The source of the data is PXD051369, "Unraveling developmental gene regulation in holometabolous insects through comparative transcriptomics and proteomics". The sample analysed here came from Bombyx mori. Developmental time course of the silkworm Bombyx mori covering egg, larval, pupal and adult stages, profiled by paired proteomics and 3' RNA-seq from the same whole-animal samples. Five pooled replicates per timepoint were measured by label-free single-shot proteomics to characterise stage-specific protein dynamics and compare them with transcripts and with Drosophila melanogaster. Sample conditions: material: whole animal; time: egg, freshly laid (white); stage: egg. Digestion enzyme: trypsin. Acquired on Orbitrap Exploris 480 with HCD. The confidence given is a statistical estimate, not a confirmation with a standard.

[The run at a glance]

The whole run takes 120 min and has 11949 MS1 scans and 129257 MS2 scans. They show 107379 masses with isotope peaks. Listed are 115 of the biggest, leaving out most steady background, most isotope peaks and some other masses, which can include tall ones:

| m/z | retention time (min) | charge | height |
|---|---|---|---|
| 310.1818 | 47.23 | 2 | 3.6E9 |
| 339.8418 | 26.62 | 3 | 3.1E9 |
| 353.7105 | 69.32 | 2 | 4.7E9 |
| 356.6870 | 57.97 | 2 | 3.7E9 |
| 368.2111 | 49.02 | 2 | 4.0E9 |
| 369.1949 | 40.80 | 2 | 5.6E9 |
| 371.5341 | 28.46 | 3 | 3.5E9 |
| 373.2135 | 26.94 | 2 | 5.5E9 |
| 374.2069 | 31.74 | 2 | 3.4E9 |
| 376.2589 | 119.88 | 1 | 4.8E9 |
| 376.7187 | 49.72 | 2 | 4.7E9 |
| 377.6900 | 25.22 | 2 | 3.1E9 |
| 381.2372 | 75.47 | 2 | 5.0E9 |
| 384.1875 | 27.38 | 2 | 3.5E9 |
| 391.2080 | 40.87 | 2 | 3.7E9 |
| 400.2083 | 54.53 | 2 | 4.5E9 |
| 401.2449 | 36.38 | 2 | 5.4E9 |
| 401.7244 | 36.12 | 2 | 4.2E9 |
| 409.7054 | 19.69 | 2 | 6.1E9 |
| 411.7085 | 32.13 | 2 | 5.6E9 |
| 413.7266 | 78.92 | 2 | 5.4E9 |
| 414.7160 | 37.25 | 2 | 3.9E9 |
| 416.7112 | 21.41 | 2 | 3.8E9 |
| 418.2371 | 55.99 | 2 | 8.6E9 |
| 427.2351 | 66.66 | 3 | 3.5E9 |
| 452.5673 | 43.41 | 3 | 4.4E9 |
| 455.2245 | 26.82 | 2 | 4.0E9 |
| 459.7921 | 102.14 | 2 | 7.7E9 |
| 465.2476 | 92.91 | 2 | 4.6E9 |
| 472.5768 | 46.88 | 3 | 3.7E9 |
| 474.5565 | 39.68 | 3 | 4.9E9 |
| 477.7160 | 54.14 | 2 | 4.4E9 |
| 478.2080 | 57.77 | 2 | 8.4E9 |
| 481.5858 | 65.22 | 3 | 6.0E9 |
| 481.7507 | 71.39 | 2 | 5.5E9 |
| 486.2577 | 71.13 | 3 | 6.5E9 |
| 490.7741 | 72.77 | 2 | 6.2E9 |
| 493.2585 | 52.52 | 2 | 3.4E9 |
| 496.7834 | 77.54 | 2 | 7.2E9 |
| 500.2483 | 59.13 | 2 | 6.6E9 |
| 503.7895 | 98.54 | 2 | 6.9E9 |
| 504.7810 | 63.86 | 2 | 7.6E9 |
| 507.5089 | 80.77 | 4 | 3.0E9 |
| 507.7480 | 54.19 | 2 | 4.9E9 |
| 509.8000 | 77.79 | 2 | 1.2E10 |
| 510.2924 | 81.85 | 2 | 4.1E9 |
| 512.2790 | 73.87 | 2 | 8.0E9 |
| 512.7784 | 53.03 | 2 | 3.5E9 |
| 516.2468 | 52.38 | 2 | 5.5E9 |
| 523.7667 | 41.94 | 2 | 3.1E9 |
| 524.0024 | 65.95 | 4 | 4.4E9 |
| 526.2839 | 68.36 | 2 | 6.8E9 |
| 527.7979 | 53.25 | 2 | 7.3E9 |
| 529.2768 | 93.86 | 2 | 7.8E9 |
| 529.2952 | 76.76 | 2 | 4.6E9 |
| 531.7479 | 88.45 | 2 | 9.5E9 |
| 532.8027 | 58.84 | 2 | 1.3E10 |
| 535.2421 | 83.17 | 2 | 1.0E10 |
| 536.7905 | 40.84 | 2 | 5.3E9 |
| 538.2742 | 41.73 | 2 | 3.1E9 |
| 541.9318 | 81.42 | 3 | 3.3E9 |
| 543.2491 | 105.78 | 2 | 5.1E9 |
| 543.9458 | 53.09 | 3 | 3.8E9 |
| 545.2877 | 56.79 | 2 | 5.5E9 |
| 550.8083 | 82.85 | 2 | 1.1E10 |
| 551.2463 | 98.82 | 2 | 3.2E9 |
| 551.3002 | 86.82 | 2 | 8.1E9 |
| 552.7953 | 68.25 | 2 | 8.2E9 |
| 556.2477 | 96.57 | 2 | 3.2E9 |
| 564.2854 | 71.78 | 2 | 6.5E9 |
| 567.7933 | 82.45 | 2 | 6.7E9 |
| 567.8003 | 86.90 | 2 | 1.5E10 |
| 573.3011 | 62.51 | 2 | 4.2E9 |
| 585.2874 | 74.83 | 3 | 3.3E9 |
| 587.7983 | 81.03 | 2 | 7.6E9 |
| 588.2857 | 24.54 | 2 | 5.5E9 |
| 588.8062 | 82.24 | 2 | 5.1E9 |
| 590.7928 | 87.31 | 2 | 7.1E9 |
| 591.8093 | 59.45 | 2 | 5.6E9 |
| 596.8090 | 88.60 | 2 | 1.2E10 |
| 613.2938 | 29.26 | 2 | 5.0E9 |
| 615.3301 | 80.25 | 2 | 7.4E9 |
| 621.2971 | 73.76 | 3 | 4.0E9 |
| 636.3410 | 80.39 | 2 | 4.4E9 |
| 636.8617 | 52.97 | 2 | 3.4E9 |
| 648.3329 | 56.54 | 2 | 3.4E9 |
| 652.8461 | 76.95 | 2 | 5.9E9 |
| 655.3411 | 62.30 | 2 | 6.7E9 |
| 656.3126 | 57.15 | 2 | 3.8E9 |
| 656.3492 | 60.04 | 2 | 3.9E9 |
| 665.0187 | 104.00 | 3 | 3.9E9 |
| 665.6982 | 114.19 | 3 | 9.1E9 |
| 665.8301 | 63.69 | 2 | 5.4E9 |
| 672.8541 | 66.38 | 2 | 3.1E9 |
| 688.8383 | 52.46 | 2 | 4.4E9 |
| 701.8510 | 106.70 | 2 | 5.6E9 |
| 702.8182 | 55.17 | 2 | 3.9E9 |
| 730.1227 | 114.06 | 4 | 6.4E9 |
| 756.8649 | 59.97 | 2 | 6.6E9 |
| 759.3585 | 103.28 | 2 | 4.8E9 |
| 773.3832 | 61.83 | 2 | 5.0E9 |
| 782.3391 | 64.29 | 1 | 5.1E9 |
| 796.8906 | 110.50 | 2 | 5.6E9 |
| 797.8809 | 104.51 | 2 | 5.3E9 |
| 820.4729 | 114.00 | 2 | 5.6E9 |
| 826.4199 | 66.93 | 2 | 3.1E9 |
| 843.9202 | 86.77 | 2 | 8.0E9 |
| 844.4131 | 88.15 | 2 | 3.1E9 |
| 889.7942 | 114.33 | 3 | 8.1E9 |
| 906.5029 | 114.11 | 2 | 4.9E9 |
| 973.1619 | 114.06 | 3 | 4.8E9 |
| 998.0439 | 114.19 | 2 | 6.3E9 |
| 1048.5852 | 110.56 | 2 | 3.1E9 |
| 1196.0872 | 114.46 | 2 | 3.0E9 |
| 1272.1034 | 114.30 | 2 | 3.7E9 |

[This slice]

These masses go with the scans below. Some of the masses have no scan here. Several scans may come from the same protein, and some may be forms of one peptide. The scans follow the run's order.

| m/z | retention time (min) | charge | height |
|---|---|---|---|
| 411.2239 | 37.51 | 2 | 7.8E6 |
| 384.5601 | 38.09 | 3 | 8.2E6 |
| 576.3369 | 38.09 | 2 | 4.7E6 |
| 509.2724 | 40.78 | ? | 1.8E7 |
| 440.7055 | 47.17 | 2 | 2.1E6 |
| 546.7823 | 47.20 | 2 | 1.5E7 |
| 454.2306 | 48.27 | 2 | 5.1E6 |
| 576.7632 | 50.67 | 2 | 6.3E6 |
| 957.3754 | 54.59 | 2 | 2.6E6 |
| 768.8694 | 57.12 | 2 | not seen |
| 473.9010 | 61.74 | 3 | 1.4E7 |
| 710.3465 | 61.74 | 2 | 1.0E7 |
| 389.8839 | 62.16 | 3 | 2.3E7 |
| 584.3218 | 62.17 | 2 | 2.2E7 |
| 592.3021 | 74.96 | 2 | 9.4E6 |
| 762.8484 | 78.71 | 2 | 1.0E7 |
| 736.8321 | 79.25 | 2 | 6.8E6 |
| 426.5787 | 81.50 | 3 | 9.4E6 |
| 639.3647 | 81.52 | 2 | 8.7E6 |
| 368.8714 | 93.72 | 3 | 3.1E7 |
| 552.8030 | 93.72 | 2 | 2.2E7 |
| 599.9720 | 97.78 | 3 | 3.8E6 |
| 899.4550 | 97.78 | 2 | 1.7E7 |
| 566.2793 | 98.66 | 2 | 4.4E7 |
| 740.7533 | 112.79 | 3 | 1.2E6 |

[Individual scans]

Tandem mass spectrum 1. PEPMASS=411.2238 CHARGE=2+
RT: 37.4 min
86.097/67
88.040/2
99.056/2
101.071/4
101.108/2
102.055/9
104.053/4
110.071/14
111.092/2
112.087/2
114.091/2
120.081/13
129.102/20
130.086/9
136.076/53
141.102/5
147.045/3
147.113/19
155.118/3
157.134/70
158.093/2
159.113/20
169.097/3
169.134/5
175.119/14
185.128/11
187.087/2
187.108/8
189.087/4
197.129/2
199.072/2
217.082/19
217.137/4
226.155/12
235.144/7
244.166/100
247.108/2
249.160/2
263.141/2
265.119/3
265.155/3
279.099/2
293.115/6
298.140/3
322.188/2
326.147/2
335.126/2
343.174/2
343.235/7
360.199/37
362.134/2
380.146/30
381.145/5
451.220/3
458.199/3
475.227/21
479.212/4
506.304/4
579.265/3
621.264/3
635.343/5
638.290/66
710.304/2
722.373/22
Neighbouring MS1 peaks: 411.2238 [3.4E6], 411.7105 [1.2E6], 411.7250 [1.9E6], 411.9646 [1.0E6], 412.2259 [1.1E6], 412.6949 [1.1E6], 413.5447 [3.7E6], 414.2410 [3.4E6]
Peak identities: y1 +K 147.113 | y2 +P 244.166 | y3 +V 343.235 | y4 +Y 506.304 | y5 +E 635.343 | y6 +S 722.373 | b2 +VS 187.108 | b4 +EY 479.212 | y1-H2O 129.102 | y1-NH3 130.086 | y2-H2O 226.155 | b2-H2O 169.097 | b3-H2O 298.140 | a2 159.113 | a4 451.220 | int. SEY-H2O 362.134 | int. SEY 380.146 | imm(K) 101.108 | imm(E) 102.055 | imm(Y) 136.076
Peptide call: VSEYVPK
Confidence: firm
Source protein: Cysteine--tRNA ligase, cytoplasmic (A0A8R1WHT1)

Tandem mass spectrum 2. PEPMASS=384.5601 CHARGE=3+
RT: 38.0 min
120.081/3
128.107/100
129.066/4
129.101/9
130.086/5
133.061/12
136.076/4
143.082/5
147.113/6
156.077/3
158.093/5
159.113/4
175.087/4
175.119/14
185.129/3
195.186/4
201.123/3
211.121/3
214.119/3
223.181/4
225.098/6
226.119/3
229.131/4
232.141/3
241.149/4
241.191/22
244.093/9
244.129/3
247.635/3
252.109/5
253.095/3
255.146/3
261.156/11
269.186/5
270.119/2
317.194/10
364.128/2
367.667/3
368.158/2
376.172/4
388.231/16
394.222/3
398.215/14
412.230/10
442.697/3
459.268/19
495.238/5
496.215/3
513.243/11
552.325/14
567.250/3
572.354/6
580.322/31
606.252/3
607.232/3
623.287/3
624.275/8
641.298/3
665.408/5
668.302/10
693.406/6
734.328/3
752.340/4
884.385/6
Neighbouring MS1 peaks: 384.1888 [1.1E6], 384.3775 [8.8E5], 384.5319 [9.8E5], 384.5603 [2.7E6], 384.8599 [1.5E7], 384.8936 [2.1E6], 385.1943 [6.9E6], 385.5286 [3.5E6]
Peak identities: y1 +R 175.119 | y3 +AA 317.194 | y4 +A 388.231 | y5 +A 459.268 | y6 +L 572.354 | b4 412.230 | b5++ +P 255.146 | b6 +A 580.322 | b7 +L 693.406 | y1-NH3 158.093 | y2-NH3 229.131 | b2-NH3 211.121 | b4-H2O 394.222 | a6 552.325 | a7 665.408 | int. AAA 214.119
Peptide call: ARPSPALAAAAR
Confidence: firm
Source protein: Cysteine--tRNA ligase, cytoplasmic (A0A8R1WHT1)

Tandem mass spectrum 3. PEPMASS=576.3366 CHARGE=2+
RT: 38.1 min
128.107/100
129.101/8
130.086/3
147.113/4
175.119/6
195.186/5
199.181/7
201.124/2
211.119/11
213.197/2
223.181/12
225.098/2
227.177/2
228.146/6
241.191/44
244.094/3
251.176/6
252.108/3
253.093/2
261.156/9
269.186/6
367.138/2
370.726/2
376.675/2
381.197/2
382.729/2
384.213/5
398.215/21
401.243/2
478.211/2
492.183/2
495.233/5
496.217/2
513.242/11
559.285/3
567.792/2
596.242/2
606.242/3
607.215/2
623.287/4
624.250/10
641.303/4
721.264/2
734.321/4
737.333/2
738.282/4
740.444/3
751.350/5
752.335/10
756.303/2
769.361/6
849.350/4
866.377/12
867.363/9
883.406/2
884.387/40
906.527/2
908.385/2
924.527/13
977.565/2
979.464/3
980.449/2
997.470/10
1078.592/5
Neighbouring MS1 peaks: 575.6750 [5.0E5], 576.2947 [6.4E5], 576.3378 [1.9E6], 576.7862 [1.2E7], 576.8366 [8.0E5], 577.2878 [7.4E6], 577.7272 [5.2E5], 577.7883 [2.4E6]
Peak identities: y1 +R 175.119 | y8 740.444 | y8++ 370.726 | y10 +PS 924.527 | b2 +AR 228.146 | b8++ 382.729 | b10 +AA 906.527 | b11 +A 977.565 | b2-NH3 211.119
Peptide call: ARPSPALAAAAR
Confidence: good
Source protein: Cysteine--tRNA ligase, cytoplasmic (A0A8R1WHT1)

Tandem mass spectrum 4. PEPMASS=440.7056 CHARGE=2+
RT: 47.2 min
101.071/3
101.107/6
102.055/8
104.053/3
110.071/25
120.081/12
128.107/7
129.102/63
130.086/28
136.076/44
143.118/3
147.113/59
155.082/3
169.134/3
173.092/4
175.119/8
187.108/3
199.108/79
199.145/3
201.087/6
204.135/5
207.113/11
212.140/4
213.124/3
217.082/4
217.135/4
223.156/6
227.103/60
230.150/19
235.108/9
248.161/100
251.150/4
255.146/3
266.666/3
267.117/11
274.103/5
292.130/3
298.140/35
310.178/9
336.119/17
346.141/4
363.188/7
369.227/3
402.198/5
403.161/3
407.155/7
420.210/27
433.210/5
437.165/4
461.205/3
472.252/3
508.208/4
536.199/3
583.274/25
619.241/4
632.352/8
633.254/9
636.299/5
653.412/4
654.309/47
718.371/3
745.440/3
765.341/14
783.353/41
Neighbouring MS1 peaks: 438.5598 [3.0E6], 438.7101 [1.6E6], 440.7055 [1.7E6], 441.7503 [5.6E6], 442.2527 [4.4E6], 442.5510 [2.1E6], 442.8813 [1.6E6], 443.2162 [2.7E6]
Peak identities: y1 +K 147.113 | y2 +T 248.161 | y3 +D 363.188 | y4 +G 420.210 | y5 +Y 583.274 | y6 +A 654.309 | y7 +E 783.353 | b2 +PE 227.103 | b3 +A 298.140 | b4 +Y 461.205 | b6 +GD 633.254 | y1-H2O 129.102 | y1-NH3 130.086 | y2-H2O 230.150 | y4-H2O 402.198 | y6-H2O 636.299 | y7-H2O 765.341 | a2 199.108 | a4 433.210 | int. EA-CO 173.092 | int. EA 201.087 | int. AY-CO 207.113 | int. DT 217.082 | int. AY 235.108 | int. GDT 274.103 | int. AYG 292.130 | int. YGD 336.119 | int. AYGD 407.155 | int. YGDT 437.165 | imm(K) 101.107 | imm(E) 102.055 | imm(Y) 136.076
Peptide call: PEAYGDTK
Confidence: firm
Source protein: Cysteine--tRNA ligase, cytoplasmic (A0A8R1WHT1)

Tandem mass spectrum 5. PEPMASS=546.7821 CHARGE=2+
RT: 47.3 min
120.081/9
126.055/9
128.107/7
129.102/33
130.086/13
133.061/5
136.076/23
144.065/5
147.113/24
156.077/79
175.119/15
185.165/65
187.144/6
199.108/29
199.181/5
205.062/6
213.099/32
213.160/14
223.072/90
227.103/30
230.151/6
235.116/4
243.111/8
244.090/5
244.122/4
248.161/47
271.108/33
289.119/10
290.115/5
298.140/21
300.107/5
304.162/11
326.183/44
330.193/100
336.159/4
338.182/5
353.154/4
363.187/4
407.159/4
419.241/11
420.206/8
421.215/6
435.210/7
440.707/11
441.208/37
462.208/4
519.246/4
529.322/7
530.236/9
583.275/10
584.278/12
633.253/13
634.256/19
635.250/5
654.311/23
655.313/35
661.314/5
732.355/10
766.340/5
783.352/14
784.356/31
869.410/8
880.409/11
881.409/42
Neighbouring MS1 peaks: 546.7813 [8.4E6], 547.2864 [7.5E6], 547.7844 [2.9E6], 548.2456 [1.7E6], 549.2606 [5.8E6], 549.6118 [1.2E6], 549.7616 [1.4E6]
Against scan 4, this peptide measures about 212.15 Da heavier. The two peak together, so the shorter may have broken off the longer in the ion source. Recurring here: scan 4's y1, y2, y3, y4, y5, y6 and y7.
Peak identities: y1 +K 147.113 | y2 +T 248.161 | y3 +D 363.187 | y4 +G 420.206 | y5 +Y 583.275 | y6 +A 654.311 | y7 +E 783.352 | y8 +P 880.409 | y8++ 440.707 | b2 +LV 213.160 | y1-H2O 129.102 | y1-NH3 130.086 | y2-H2O 230.151 | a2 185.165 | int. PEA 298.140 | int. AYGD 407.159 | int. PEAYGD 633.253 | imm(Y) 136.076
Peptide call: LVPEAYGDTK
Confidence: firm
Source protein: Cysteine--tRNA ligase, cytoplasmic (A0A8R1WHT1)

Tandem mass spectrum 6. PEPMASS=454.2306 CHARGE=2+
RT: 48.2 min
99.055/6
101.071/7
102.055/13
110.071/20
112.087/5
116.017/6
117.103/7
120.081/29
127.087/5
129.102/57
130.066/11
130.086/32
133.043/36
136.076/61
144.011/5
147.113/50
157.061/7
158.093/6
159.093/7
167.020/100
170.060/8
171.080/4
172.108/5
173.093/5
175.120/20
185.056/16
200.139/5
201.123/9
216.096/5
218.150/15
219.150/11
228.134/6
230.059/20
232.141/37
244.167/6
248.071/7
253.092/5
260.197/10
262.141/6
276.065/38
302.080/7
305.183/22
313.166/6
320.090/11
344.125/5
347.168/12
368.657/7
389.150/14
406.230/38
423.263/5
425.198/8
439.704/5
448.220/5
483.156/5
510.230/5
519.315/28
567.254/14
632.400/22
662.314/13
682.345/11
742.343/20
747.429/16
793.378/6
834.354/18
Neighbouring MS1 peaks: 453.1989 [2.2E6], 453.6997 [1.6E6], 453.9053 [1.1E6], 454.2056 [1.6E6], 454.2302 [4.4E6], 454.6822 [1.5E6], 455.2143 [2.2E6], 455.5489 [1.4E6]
Peak identities: y1 +K 147.113 | y2 +A 218.150 | y3 +S 305.183 | y4 +T 406.230 | y5 +L 519.315 | y6 +L 632.400 | y7 +D 747.429 | b2 +C[Carbamidomethyl]D 276.065 | b3 +L 389.150 | y1-H2O 129.102 | y1-NH3 130.086 | y2-H2O 200.139 | y2-NH3 201.123 | a1 133.043 | a2 248.071
Peptide call: C[Carbamidomethyl]DLLTSAK
Confidence: firm
Source protein: Cysteine--tRNA ligase, cytoplasmic (A0A8R1WHT1)

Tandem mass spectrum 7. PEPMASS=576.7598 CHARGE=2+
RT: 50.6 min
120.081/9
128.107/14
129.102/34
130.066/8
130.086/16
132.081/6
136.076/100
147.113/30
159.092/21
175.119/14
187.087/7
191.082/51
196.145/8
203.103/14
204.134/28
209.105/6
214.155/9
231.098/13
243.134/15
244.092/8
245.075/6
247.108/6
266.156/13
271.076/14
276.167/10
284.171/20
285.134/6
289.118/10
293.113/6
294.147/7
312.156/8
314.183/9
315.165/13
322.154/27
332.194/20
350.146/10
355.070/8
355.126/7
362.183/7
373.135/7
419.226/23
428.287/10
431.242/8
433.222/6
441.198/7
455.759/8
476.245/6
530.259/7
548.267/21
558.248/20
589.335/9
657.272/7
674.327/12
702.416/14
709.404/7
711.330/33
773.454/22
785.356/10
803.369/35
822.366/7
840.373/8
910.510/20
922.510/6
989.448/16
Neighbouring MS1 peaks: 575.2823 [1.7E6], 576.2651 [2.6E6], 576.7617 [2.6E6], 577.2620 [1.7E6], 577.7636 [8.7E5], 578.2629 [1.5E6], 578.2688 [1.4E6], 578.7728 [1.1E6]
Peak identities: y1 +K 147.113 | y2 +H 284.171 | y3 +F 431.242 | y5 +NE 674.327 | y6 +E 803.369 | y7 +W 989.448 | b2 +YW 350.146 | y1-H2O 129.102 | y1-NH3 130.086 | y6-H2O 785.356 | a2 322.154 | int. ENE-H2O 355.126 | int. ENE 373.135 | imm(F) 120.081 | imm(Y) 136.076 | imm(W) 159.092
Peptide call: YWENEFHK
Confidence: firm
Source protein: Cysteine--tRNA ligase, cytoplasmic (A0A8R1WHT1)

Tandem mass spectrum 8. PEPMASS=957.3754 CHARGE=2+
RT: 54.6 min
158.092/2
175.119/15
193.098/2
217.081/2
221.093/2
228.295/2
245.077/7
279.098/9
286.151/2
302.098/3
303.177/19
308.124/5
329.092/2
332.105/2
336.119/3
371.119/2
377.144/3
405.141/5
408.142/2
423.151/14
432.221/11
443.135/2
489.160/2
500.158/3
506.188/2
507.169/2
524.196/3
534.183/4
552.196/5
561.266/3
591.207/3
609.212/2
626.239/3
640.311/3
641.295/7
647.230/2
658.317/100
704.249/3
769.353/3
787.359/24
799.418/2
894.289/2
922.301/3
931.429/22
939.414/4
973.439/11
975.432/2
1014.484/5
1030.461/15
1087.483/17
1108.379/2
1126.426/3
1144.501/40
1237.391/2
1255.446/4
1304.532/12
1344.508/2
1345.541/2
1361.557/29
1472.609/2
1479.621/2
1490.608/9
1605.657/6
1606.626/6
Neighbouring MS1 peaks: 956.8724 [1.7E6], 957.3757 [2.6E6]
Peak identities: y1 +R 175.119 | y2 +Q 303.177 | y3 +E 432.221 | y4 +E 561.266 | y5 +P 658.317 | y6 +E 787.359 | y7 +W 973.439 | y8 +G 1030.461 | y9 +G 1087.483 | y10 +G 1144.501 | y11 +C[Carbamidomethyl] 1304.532 | y12 +G 1361.557 | y13 +E 1490.608 | b3 +SGY 308.124 | b4 +D 423.151 | b5 +E 552.196 | b6 +G 609.212 | y1-NH3 158.092 | y2-NH3 286.151 | y5-H2O 640.311 | y5-NH3 641.295 | y6-H2O 769.353 | b4-H2O 405.141 | b5-H2O 534.183 | b6-H2O 591.207 | b10-H2O 922.301 | b11-H2O 1108.379 | a5 524.196 | int. GY-CO 193.098 | int. DE-CO 217.081 | int. GY 221.093 | int. DE 245.077 | int. YD 279.098 | int. DEG 302.098 | int. GC[Carbamidomethyl]GG 332.105 | int. GYD 336.119 | int. YDE 408.142
Peptide call: SGYDEGC[Carbamidomethyl]GGGWEPEEQR with an M+1 precursor
Confidence: firm
Source protein: Cysteine--tRNA ligase, cytoplasmic (A0A8R1WHT1)

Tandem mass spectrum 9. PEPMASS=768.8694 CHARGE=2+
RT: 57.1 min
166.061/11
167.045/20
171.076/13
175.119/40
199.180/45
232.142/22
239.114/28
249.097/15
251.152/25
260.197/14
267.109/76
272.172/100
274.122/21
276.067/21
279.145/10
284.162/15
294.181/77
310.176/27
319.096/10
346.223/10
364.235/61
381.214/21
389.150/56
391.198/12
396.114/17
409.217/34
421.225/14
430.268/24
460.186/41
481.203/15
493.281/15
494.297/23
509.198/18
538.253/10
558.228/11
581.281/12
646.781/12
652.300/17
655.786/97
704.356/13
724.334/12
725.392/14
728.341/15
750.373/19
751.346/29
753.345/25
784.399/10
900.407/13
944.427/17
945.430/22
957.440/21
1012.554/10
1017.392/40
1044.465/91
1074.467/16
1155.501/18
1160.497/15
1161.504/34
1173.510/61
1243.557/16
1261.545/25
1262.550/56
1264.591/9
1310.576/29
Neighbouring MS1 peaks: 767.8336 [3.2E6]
Peak identities: y2 +FK 294.181 | y4 +ED 538.253 | y5 +N 652.300 | y6 +T 753.345 | y7 +F 900.407 | y8 +G 957.440 | y9 +S 1044.465 | y10 +E 1173.510 | y11 +H 1310.576 | y11++ 655.786 | b3 +IIH 364.235 | b4 +E 493.281 | b7 +SGF 784.399 | b11 1243.557 | y3-H2O 391.198 | y10-H2O 1155.501 | y11-H2O++ 646.781 | b3-H2O 346.223 | a2 199.180
Peptide call: IIHESGFTNEDFK
Confidence: firm
Source protein: G protein alpha subunit Go (692460, Q5R250)

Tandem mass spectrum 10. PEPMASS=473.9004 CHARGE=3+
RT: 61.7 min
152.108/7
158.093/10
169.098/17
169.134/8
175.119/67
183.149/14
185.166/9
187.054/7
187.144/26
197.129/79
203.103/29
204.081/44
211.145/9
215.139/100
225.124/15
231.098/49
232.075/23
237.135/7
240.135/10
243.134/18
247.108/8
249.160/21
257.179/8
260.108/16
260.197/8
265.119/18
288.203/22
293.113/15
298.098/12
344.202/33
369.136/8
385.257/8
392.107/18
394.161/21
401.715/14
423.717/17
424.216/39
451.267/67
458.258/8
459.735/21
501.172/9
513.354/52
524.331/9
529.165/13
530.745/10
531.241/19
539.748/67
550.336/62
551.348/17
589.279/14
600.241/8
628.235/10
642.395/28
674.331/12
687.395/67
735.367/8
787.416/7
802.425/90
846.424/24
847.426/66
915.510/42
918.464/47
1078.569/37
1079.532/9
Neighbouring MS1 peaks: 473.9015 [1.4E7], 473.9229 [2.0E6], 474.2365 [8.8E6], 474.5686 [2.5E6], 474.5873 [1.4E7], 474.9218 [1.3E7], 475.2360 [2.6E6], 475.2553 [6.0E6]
Peak identities: y1 +R 175.119 | y2 +L 288.203 | y3 +Y 451.267 | y4 +V 550.336 | y5 +H 687.395 | y5++ 344.202 | y6 +C[Carbamidomethyl] 847.426 | y6++ 424.216 | y7 +A 918.464 | y7++ 459.735 | y8++ +C[Carbamidomethyl] 539.748 | y9++ +V 589.279 | b2 +EL 243.134 | y1-NH3 158.093 | y8-NH3++ 531.241 | b2-H2O 225.124 | a2 215.139 | int. C[Carbamidomethyl]A-CO 204.081 | int. C[Carbamidomethyl]A 232.075 | int. HV 237.135 | int. VC[Carbamidomethyl] 260.108 | int. C[Carbamidomethyl]H 298.098 | int. AC[Carbamidomethyl]H 369.136 | int. C[Carbamidomethyl]AC[Carbamidomethyl] 392.107 | int. C[Carbamidomethyl]AC[Carbamidomethyl]H 529.165
Peptide call: ELVC[Carbamidomethyl]AC[Carbamidomethyl]HVYLR
Confidence: firm
Source protein: Cysteine--tRNA ligase, cytoplasmic (A0A8R1WHT1)

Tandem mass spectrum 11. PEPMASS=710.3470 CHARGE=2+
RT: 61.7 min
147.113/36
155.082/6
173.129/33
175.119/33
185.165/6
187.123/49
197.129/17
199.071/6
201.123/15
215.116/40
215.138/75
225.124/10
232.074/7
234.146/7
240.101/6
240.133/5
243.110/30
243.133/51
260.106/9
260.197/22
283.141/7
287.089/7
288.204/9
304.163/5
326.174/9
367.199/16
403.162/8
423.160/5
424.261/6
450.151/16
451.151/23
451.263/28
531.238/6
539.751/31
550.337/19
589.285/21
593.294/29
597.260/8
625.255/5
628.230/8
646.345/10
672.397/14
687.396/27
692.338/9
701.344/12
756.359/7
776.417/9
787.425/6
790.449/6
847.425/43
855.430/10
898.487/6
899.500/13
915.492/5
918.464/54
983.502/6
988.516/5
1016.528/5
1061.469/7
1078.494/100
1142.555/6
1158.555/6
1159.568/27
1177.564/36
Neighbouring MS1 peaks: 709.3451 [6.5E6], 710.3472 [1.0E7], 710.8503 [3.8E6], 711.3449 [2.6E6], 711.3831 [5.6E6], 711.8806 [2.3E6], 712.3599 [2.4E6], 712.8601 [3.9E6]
The same neutral mass as scan 10, in a different charge state and at about the same time. Shared peaks include that scan's y2, y3, y4, y5, y6, y7, y8++ and y9++.
Peak identities: y1 +R 175.119 | y2 +L 288.204 | y3 +Y 451.263 | y4 +V 550.337 | y5 +H 687.396 | y6 +C[Carbamidomethyl] 847.425 | y7 +A 918.464 | y8 +C[Carbamidomethyl] 1078.494 | y8++ 539.751 | y9 +V 1177.564 | y9++ 589.285 | b2 +EL 243.133 | y8-NH3 1061.469 | y8-NH3++ 531.238 | b2-H2O 225.124 | a2 215.138 | p-H2O++ 701.344 | int. C[Carbamidomethyl]A 232.074 | int. VC[Carbamidomethyl] 260.106
Peptide call: ELVC[Carbamidomethyl]AC[Carbamidomethyl]HVYLR
Confidence: firm
Source protein: Cysteine--tRNA ligase, cytoplasmic (A0A8R1WHT1)

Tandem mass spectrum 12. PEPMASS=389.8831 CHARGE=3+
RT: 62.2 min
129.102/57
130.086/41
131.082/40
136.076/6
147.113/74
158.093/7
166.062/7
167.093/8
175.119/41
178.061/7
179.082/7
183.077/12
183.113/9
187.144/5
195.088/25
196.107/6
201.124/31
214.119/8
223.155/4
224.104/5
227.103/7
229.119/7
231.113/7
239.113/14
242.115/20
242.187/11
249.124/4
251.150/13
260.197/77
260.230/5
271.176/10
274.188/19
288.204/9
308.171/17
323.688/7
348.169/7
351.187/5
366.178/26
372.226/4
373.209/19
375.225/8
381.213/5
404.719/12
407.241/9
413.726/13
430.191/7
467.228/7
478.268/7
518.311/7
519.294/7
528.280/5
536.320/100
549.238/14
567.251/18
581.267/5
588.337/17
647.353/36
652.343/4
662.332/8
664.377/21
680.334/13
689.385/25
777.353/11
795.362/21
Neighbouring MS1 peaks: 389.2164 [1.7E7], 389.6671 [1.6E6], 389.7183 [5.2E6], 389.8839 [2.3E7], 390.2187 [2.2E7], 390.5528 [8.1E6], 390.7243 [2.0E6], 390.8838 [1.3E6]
Peak identities: y1 +K 147.113 | y2 +L 260.197 | y3 +D 375.225 | y6 +GGV 588.337 | y7 +T 689.385 | y8++ +H 413.726 | b2 +LD 229.119 | y1-H2O 129.102 | y1-NH3 130.086 | y2-H2O 242.187 | y8-H2O++ 404.719 | a2 201.124 | int. GGV 214.119 | int. DIH 366.178 | int. DIHT 467.228
Peptide call: LDIHTGGVDLK
Confidence: firm
Source protein: Cysteine--tRNA ligase, cytoplasmic (A0A8R1WHT1)

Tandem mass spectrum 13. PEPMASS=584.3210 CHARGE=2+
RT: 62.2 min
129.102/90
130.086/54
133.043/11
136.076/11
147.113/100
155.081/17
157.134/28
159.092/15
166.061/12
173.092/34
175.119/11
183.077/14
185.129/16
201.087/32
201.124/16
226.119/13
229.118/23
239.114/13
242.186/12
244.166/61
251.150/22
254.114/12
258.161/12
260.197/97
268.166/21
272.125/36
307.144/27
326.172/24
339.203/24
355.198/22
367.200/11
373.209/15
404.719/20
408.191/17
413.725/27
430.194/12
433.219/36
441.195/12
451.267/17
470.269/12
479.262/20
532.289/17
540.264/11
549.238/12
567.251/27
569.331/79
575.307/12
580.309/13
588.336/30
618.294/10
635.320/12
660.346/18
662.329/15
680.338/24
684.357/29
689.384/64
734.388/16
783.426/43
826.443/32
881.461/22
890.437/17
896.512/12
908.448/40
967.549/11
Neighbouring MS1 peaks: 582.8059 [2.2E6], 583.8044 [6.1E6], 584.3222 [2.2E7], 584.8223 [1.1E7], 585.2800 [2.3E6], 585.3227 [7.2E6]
Same neutral mass as scan 12, in a different charge state and at about the same time. Recurring here: scan 12's b2, y1, y2, y6, y7 and y8++.
Peak identities: y1 +K 147.113 | y2 +L 260.197 | y6 588.336 | y7 +T 689.384 | y8 +H 826.443 | y8++ 413.725 | y9++ +I 470.269 | b2 +LD 229.118 | b4 +IH 479.262 | b5 +T 580.309 | b9 908.448 | y1-H2O 129.102 | y1-NH3 130.086 | y2-H2O 242.186 | y8-H2O++ 404.719 | b9-H2O 890.437 | a2 201.124 | a4 451.267 | int. GVD 272.125
Peptide call: LDIHTGGVDLK
Confidence: firm
Source protein: Cysteine--tRNA ligase, cytoplasmic (A0A8R1WHT1)

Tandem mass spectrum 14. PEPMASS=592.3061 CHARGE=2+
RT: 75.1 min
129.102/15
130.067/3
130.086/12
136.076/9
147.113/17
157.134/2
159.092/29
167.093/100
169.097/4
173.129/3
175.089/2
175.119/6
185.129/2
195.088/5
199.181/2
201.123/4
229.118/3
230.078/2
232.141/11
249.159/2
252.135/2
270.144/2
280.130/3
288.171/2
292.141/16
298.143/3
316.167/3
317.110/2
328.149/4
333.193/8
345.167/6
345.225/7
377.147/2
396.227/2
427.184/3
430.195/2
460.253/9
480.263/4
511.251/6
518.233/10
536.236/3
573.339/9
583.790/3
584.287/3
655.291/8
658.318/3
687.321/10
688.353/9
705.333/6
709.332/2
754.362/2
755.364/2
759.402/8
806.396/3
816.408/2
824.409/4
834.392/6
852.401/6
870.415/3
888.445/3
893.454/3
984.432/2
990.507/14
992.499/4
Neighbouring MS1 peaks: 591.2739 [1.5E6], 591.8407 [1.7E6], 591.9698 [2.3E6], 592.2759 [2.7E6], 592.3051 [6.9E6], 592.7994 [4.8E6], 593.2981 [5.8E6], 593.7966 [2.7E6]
Peak identities: nothing assigned
Peptide call: unknown

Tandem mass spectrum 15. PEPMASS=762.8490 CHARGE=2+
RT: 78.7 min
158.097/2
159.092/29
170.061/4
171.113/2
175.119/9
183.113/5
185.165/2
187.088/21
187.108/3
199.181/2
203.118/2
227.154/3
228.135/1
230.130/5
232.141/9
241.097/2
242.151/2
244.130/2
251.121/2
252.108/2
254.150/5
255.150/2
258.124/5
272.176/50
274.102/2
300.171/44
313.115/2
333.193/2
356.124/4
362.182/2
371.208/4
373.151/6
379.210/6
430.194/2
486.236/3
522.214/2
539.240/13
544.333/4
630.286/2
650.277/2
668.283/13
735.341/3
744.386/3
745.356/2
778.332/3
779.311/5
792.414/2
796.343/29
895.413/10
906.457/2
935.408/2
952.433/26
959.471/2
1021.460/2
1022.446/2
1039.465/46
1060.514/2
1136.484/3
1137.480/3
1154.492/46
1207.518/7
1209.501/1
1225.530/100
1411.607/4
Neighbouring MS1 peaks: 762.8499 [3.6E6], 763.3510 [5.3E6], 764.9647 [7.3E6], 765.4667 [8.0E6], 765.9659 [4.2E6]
Peak identities: y1 +R 175.119 | y2 +G 232.141 | y3 +F 379.210 | y4 +C[Carbamidomethyl] 539.240 | y5 +E 668.283 | y6 +Q 796.343 | y7 +V 895.413 | y8 +G 952.433 | y9 +S 1039.465 | y10 +D 1154.492 | y11 +A 1225.530 | y12 +W 1411.607 | b2 +LW 300.171 | b3 +A 371.208 | b4 +D 486.236 | b6 +SG 630.286 | y3-NH3 362.182 | y4-NH3 522.214 | y5-H2O 650.277 | y6-H2O 778.332 | y6-NH3 779.311 | y8-NH3 935.408 | y9-H2O 1021.460 | y9-NH3 1022.446 | y10-H2O 1136.484 | y11-H2O 1207.518 | a2 272.176 | int. VQ 228.135 | int. WA-CO 230.130 | int. SGV 244.130 | int. WA 258.124 | int. ADS 274.102 | int. WAD 373.151 | imm(W) 159.092 | y10-H2O iso1 1137.480
Peptide call: LWADSGVQEC[Carbamidomethyl]FGR
Confidence: firm
Source protein: G protein alpha subunit Go (692460, Q5R250)

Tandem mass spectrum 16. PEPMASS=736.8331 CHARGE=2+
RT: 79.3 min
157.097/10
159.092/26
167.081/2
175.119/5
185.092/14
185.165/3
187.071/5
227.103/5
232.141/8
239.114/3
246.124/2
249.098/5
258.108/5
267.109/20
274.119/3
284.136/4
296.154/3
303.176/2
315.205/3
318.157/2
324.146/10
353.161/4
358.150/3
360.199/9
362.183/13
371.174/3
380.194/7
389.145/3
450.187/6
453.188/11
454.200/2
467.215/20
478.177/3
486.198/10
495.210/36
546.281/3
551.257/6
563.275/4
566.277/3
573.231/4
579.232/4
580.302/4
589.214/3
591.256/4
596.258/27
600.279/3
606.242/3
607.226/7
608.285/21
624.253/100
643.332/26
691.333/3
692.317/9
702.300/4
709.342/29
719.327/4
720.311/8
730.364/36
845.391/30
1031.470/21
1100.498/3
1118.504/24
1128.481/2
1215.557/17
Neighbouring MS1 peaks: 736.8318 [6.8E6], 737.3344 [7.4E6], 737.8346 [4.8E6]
Peak identities: y1 +R 175.119 | y2 +G 232.141 | y3 +A 303.176 | y4 +G 360.199 | y5 +W 546.281 | y6 +P 643.332 | y7 +S 730.364 | y8 +D 845.391 | y9 +W 1031.470 | y10 +S 1118.504 | y11 +P 1215.557 | y11++ 608.285 | b3 +AGE 258.108 | y10-H2O 1100.498 | int. PSW-H2O 353.161 | int. PSW 371.174 | int. SWD 389.145 | int. PSWD 486.198 | int. PSWDS 573.231 | imm(W) 159.092
Peptide call: AGEPSWDSPWGAGR
Confidence: firm
Source protein: Cysteine--tRNA ligase, cytoplasmic (A0A8R1WHT1)

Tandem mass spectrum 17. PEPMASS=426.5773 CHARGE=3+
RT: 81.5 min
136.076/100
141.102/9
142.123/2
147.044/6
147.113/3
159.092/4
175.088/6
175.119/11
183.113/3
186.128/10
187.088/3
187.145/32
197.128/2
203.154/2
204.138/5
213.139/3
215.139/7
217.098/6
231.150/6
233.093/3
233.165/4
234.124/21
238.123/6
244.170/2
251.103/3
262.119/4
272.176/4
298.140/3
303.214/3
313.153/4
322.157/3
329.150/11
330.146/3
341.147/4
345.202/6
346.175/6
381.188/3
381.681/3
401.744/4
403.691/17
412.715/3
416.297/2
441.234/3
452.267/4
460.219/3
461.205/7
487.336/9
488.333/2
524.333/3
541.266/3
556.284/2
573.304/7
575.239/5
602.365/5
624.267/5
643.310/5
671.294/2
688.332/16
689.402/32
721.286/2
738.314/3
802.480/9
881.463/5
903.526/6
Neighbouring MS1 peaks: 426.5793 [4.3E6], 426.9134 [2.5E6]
Peak identities: y1 +R 175.119 | y2 +K 303.214 | y3 +L 416.297 | y4 +A 487.336 | y4++ 244.170 | y5 +D 602.365 | y6++ +S 345.202 | y7 +I 802.480 | y7++ 401.744 | y8 +T 903.526 | y8++ 452.267 | b2 +NF 262.119 | a2 234.124
Peptide call: NFITISDALKR
Confidence: firm
Source protein: Cysteine--tRNA ligase, cytoplasmic (A0A8R1WHT1)

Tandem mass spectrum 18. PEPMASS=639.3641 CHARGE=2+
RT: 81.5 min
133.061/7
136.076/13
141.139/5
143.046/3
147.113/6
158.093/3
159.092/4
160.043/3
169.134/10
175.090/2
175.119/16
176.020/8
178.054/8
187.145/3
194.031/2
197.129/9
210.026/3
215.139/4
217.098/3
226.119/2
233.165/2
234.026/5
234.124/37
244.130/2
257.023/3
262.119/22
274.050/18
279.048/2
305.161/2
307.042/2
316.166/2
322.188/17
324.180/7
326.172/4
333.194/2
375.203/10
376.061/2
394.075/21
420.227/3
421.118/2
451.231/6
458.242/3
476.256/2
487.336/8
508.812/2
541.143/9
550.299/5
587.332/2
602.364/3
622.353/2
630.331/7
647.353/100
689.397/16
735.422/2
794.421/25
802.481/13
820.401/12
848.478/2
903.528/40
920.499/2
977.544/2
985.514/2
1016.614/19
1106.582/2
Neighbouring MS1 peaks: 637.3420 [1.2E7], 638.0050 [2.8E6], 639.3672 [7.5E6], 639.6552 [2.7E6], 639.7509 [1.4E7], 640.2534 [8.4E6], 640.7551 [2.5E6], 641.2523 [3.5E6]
The same neutral mass as scan 17, in a different charge state and at about the same time. The peaks in common include that scan's b2, y1, y4, y5, y7 and y8.
Peak identities: y1 +R 175.119 | y4 +ALK 487.336 | y5 +D 602.364 | y6 +S 689.397 | y7 +I 802.481 | y8 +T 903.528 | y9 +I 1016.614 | y9++ 508.812 | b2 +NF 262.119 | b3 +I 375.203 | b4 +T 476.256 | y1-NH3 158.093 | b4-H2O 458.242 | a2 234.124
Peptide call: NFITISDALKR
Confidence: firm
Source protein: Cysteine--tRNA ligase, cytoplasmic (A0A8R1WHT1)

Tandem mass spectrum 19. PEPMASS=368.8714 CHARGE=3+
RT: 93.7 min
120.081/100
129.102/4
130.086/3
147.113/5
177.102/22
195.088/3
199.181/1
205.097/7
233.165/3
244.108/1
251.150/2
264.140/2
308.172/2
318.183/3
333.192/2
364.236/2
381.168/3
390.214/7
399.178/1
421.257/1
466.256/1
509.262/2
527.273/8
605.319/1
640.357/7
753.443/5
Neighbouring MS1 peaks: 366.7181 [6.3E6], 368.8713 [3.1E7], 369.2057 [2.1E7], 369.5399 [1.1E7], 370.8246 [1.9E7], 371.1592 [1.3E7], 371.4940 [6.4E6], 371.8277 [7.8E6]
Peak identities: y1 +K 147.113 | y2 +W 333.192 | y3 +G 390.214 | y4 +H 527.273 | y4++ 264.140 | y5 +L 640.357 | y6 +L 753.443 | b2 +FG 205.097 | y1-H2O 129.102 | y1-NH3 130.086 | y4-H2O 509.262 | a2 177.102 | int. HG 195.088 | int. GW 244.108 | int. LH 251.150 | int. LHG 308.172 | int. GFL 318.183 | int. LLH 364.236 | int. HGW 381.168 | int. LLHG 421.257 | imm(F) 120.081
Peptide call: FGFLLHGWK
Confidence: firm
Source protein: Cysteine--tRNA ligase, cytoplasmic (A0A8R1WHT1)

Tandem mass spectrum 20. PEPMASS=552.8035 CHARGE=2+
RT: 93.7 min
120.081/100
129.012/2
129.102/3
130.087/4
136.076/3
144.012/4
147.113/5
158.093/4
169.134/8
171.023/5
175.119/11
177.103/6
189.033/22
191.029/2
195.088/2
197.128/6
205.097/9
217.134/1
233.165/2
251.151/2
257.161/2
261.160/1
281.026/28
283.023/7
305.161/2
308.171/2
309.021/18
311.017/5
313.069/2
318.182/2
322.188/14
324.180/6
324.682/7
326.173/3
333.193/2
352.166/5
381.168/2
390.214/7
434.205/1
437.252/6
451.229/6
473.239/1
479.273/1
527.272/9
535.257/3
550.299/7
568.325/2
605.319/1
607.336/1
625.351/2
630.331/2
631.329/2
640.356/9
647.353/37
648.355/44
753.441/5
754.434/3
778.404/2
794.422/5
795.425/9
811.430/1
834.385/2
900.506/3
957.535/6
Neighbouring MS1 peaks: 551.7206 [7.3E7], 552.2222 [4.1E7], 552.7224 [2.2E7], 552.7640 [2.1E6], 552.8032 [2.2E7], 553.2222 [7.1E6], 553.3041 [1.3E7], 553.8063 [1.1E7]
The same neutral mass as scan 19, in a different charge state and at about the same time. The peaks in common include that scan's b2, y1, y2, y3, y4, y5 and y6.
Peak identities: y1 +K 147.113 | y2 +W 333.193 | y3 +G 390.214 | y4 +H 527.272 | y5 +L 640.356 | y6 +L 753.441 | y7 +F 900.506 | y8 +G 957.535 | y8++ 479.273 | b2 +FG 205.097 | b3 +F 352.166 | y1-H2O 129.102 | y1-NH3 130.087 | a2 177.103 | int. LHG 308.171 | int. GFL 318.182 | int. HGW 381.168 | imm(F) 120.081
Peptide call: FGFLLHGWK
Confidence: firm
Source protein: Cysteine--tRNA ligase, cytoplasmic (A0A8R1WHT1)

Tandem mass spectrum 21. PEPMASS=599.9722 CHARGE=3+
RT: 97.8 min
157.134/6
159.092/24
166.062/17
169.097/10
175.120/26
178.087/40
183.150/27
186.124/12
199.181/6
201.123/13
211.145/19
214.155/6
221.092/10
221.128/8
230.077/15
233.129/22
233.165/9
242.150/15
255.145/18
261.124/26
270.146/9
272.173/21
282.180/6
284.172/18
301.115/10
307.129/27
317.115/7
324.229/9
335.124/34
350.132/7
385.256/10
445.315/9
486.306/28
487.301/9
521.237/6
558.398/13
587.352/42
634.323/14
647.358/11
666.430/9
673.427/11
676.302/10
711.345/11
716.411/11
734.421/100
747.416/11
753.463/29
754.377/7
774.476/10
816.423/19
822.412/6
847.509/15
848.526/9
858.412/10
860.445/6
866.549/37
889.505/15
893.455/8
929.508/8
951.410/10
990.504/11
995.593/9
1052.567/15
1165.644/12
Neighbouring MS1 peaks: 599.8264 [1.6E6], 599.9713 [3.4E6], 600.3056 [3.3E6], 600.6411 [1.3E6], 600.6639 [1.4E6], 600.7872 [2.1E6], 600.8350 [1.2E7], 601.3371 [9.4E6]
Peak identities: y1 +R 175.120 | y2 +P 272.173 | y3 +L 385.256 | y4 +T 486.306 | y5 +T 587.352 | y6 +F 734.421 | y7 +I 847.509 | b2 +YG 221.092 | b3 +E 350.132 | b9 951.410 | y2-NH3 255.145 | y6-H2O 716.411 | int. DNA 301.115
Peptide call: YGETVTDNAIFTTLPR
Confidence: firm
Source protein: Cysteine--tRNA ligase, cytoplasmic (A0A8R1WHT1)

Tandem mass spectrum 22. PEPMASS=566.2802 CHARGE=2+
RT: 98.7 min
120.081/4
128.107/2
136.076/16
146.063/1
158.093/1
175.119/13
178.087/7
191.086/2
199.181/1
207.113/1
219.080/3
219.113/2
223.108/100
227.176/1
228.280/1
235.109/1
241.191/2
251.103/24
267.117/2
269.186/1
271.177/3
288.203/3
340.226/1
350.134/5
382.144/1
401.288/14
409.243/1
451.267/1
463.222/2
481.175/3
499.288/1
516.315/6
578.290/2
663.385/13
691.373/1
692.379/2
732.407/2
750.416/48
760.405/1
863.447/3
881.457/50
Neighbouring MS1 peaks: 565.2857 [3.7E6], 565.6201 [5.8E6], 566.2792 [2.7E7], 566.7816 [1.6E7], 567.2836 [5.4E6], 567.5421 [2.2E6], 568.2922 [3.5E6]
Peak identities: y1 +R 175.119 | y2 +L 288.203 | y3 +I 401.288 | y4 +D 516.315 | y5 +F 663.385 | y6 +S 750.416 | y7 +M 881.457 | b2 +SY 251.103 | b3 +M 382.144 | y1-NH3 158.093 | y2-NH3 271.177 | y4-NH3 499.288 | y6-H2O 732.407 | y7-H2O 863.447 | a2 223.108 | int. MS-CO 191.086 | int. IL-CO 199.181 | int. SF-CO 207.113 | int. MS 219.080 | int. IL 227.176 | int. SF 235.109 | int. SFD 350.134 | int. SFDI 463.222 | int. MSFD 481.175 | imm(F) 120.081 | imm(Y) 136.076
Peptide call: SYMSFDILR
Confidence: firm
Source protein: Cysteine--tRNA ligase, cytoplasmic (A0A8R1WHT1)

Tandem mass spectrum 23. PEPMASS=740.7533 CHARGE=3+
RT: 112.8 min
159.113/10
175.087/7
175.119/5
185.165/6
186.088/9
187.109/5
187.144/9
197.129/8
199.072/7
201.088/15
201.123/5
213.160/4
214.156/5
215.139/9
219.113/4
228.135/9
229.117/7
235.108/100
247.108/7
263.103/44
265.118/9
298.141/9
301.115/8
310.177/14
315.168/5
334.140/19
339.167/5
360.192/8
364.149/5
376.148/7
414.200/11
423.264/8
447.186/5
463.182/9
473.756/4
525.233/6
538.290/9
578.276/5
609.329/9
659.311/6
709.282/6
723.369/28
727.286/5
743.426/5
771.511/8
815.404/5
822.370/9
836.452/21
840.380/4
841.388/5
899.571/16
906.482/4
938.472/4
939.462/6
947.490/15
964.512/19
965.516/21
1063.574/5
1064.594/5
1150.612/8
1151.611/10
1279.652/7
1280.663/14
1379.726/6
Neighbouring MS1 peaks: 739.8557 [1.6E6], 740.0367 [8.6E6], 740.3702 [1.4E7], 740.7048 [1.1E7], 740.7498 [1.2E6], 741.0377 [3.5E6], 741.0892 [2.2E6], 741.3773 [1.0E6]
Peak identities: y1 +R 175.119 | y7 771.511 | y8 +Q 899.571 | b6 743.426 | b7 +Y 906.482
Peptide call: QYRPVVYSNTIQSLVAILR
Confidence: good
Source protein: G protein alpha subunit Go (692460, Q5R250)
Another precursor seems to contribute: DFAEYTLVESVQINADLYK, charge 3, m/z 740.04; its peaks: b2 263.103 | y2 310.177 | b3 334.140 | y3 423.264 | b4 463.182 | y4 538.290 | y5 609.329 | y6 723.369 | y7 836.452 | b7 840.380 | y8 964.512 | y9 1063.574 | y10 1150.612 | y11 1279.652

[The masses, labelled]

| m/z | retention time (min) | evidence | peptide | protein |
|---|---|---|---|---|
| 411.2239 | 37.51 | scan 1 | VSEYVPK | Cysteine--tRNA ligase, cytoplasmic (A0A8R1WHT1) |
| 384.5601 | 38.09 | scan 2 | ARPSPALAAAAR | Cysteine--tRNA ligase, cytoplasmic (A0A8R1WHT1) |
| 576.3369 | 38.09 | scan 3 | ARPSPALAAAAR | Cysteine--tRNA ligase, cytoplasmic (A0A8R1WHT1) |
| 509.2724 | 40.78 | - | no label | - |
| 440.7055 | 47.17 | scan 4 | PEAYGDTK | Cysteine--tRNA ligase, cytoplasmic (A0A8R1WHT1) |
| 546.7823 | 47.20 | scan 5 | LVPEAYGDTK | Cysteine--tRNA ligase, cytoplasmic (A0A8R1WHT1) |
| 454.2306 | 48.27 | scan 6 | C[Carbamidomethyl]DLLTSAK | Cysteine--tRNA ligase, cytoplasmic (A0A8R1WHT1) |
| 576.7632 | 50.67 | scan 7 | YWENEFHK | Cysteine--tRNA ligase, cytoplasmic (A0A8R1WHT1) |
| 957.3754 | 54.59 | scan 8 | SGYDEGC[Carbamidomethyl]GGGWEPEEQR with an M+1 precursor | Cysteine--tRNA ligase, cytoplasmic (A0A8R1WHT1) |
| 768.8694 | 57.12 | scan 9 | IIHESGFTNEDFK | G protein alpha subunit Go (Q5R250) |
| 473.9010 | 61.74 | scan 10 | ELVC[Carbamidomethyl]AC[Carbamidomethyl]HVYLR | Cysteine--tRNA ligase, cytoplasmic (A0A8R1WHT1) |
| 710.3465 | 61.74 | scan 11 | ELVC[Carbamidomethyl]AC[Carbamidomethyl]HVYLR | Cysteine--tRNA ligase, cytoplasmic (A0A8R1WHT1) |
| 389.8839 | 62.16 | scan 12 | LDIHTGGVDLK | Cysteine--tRNA ligase, cytoplasmic (A0A8R1WHT1) |
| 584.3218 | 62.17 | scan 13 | LDIHTGGVDLK | Cysteine--tRNA ligase, cytoplasmic (A0A8R1WHT1) |
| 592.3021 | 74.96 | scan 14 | no label | - |
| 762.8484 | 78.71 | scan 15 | LWADSGVQEC[Carbamidomethyl]FGR | G protein alpha subunit Go (Q5R250) |
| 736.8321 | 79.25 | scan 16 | AGEPSWDSPWGAGR | Cysteine--tRNA ligase, cytoplasmic (A0A8R1WHT1) |
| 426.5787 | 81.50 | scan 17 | NFITISDALKR | Cysteine--tRNA ligase, cytoplasmic (A0A8R1WHT1) |
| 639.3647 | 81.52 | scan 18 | NFITISDALKR | Cysteine--tRNA ligase, cytoplasmic (A0A8R1WHT1) |
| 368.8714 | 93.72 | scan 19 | FGFLLHGWK | Cysteine--tRNA ligase, cytoplasmic (A0A8R1WHT1) |
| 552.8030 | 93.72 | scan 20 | FGFLLHGWK | Cysteine--tRNA ligase, cytoplasmic (A0A8R1WHT1) |
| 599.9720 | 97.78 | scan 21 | YGETVTDNAIFTTLPR | Cysteine--tRNA ligase, cytoplasmic (A0A8R1WHT1) |
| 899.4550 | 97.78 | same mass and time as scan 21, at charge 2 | YGETVTDNAIFTTLPR | Cysteine--tRNA ligase, cytoplasmic (A0A8R1WHT1) |
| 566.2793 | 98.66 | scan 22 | SYMSFDILR | Cysteine--tRNA ligase, cytoplasmic (A0A8R1WHT1) |
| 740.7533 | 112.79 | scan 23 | QYRPVVYSNTIQSLVAILR | G protein alpha subunit Go (Q5R250) |

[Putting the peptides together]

- Scans 1, 2, 3, 4, 5, 6, 7, 8, 10, 11, 12, 13, 16, 17, 18, 19, 20, 21 and 22: 14 peptides of Cysteine--tRNA ligase, cytoplasmic (A0A8R1WHT1). These scans cover residues 62-70, 175-182, 193-216, 232-238, 277-286, 316-329, 348-358, 401-411, 419-427, 460-476, 507-517 and 521-532 of its 723 residues.
- Scans 9, 15 and 23: 3 peptides of G protein alpha subunit Go (692460, Q5R250). These scans cover residues 55-86 and 131-143 of its 354 residues.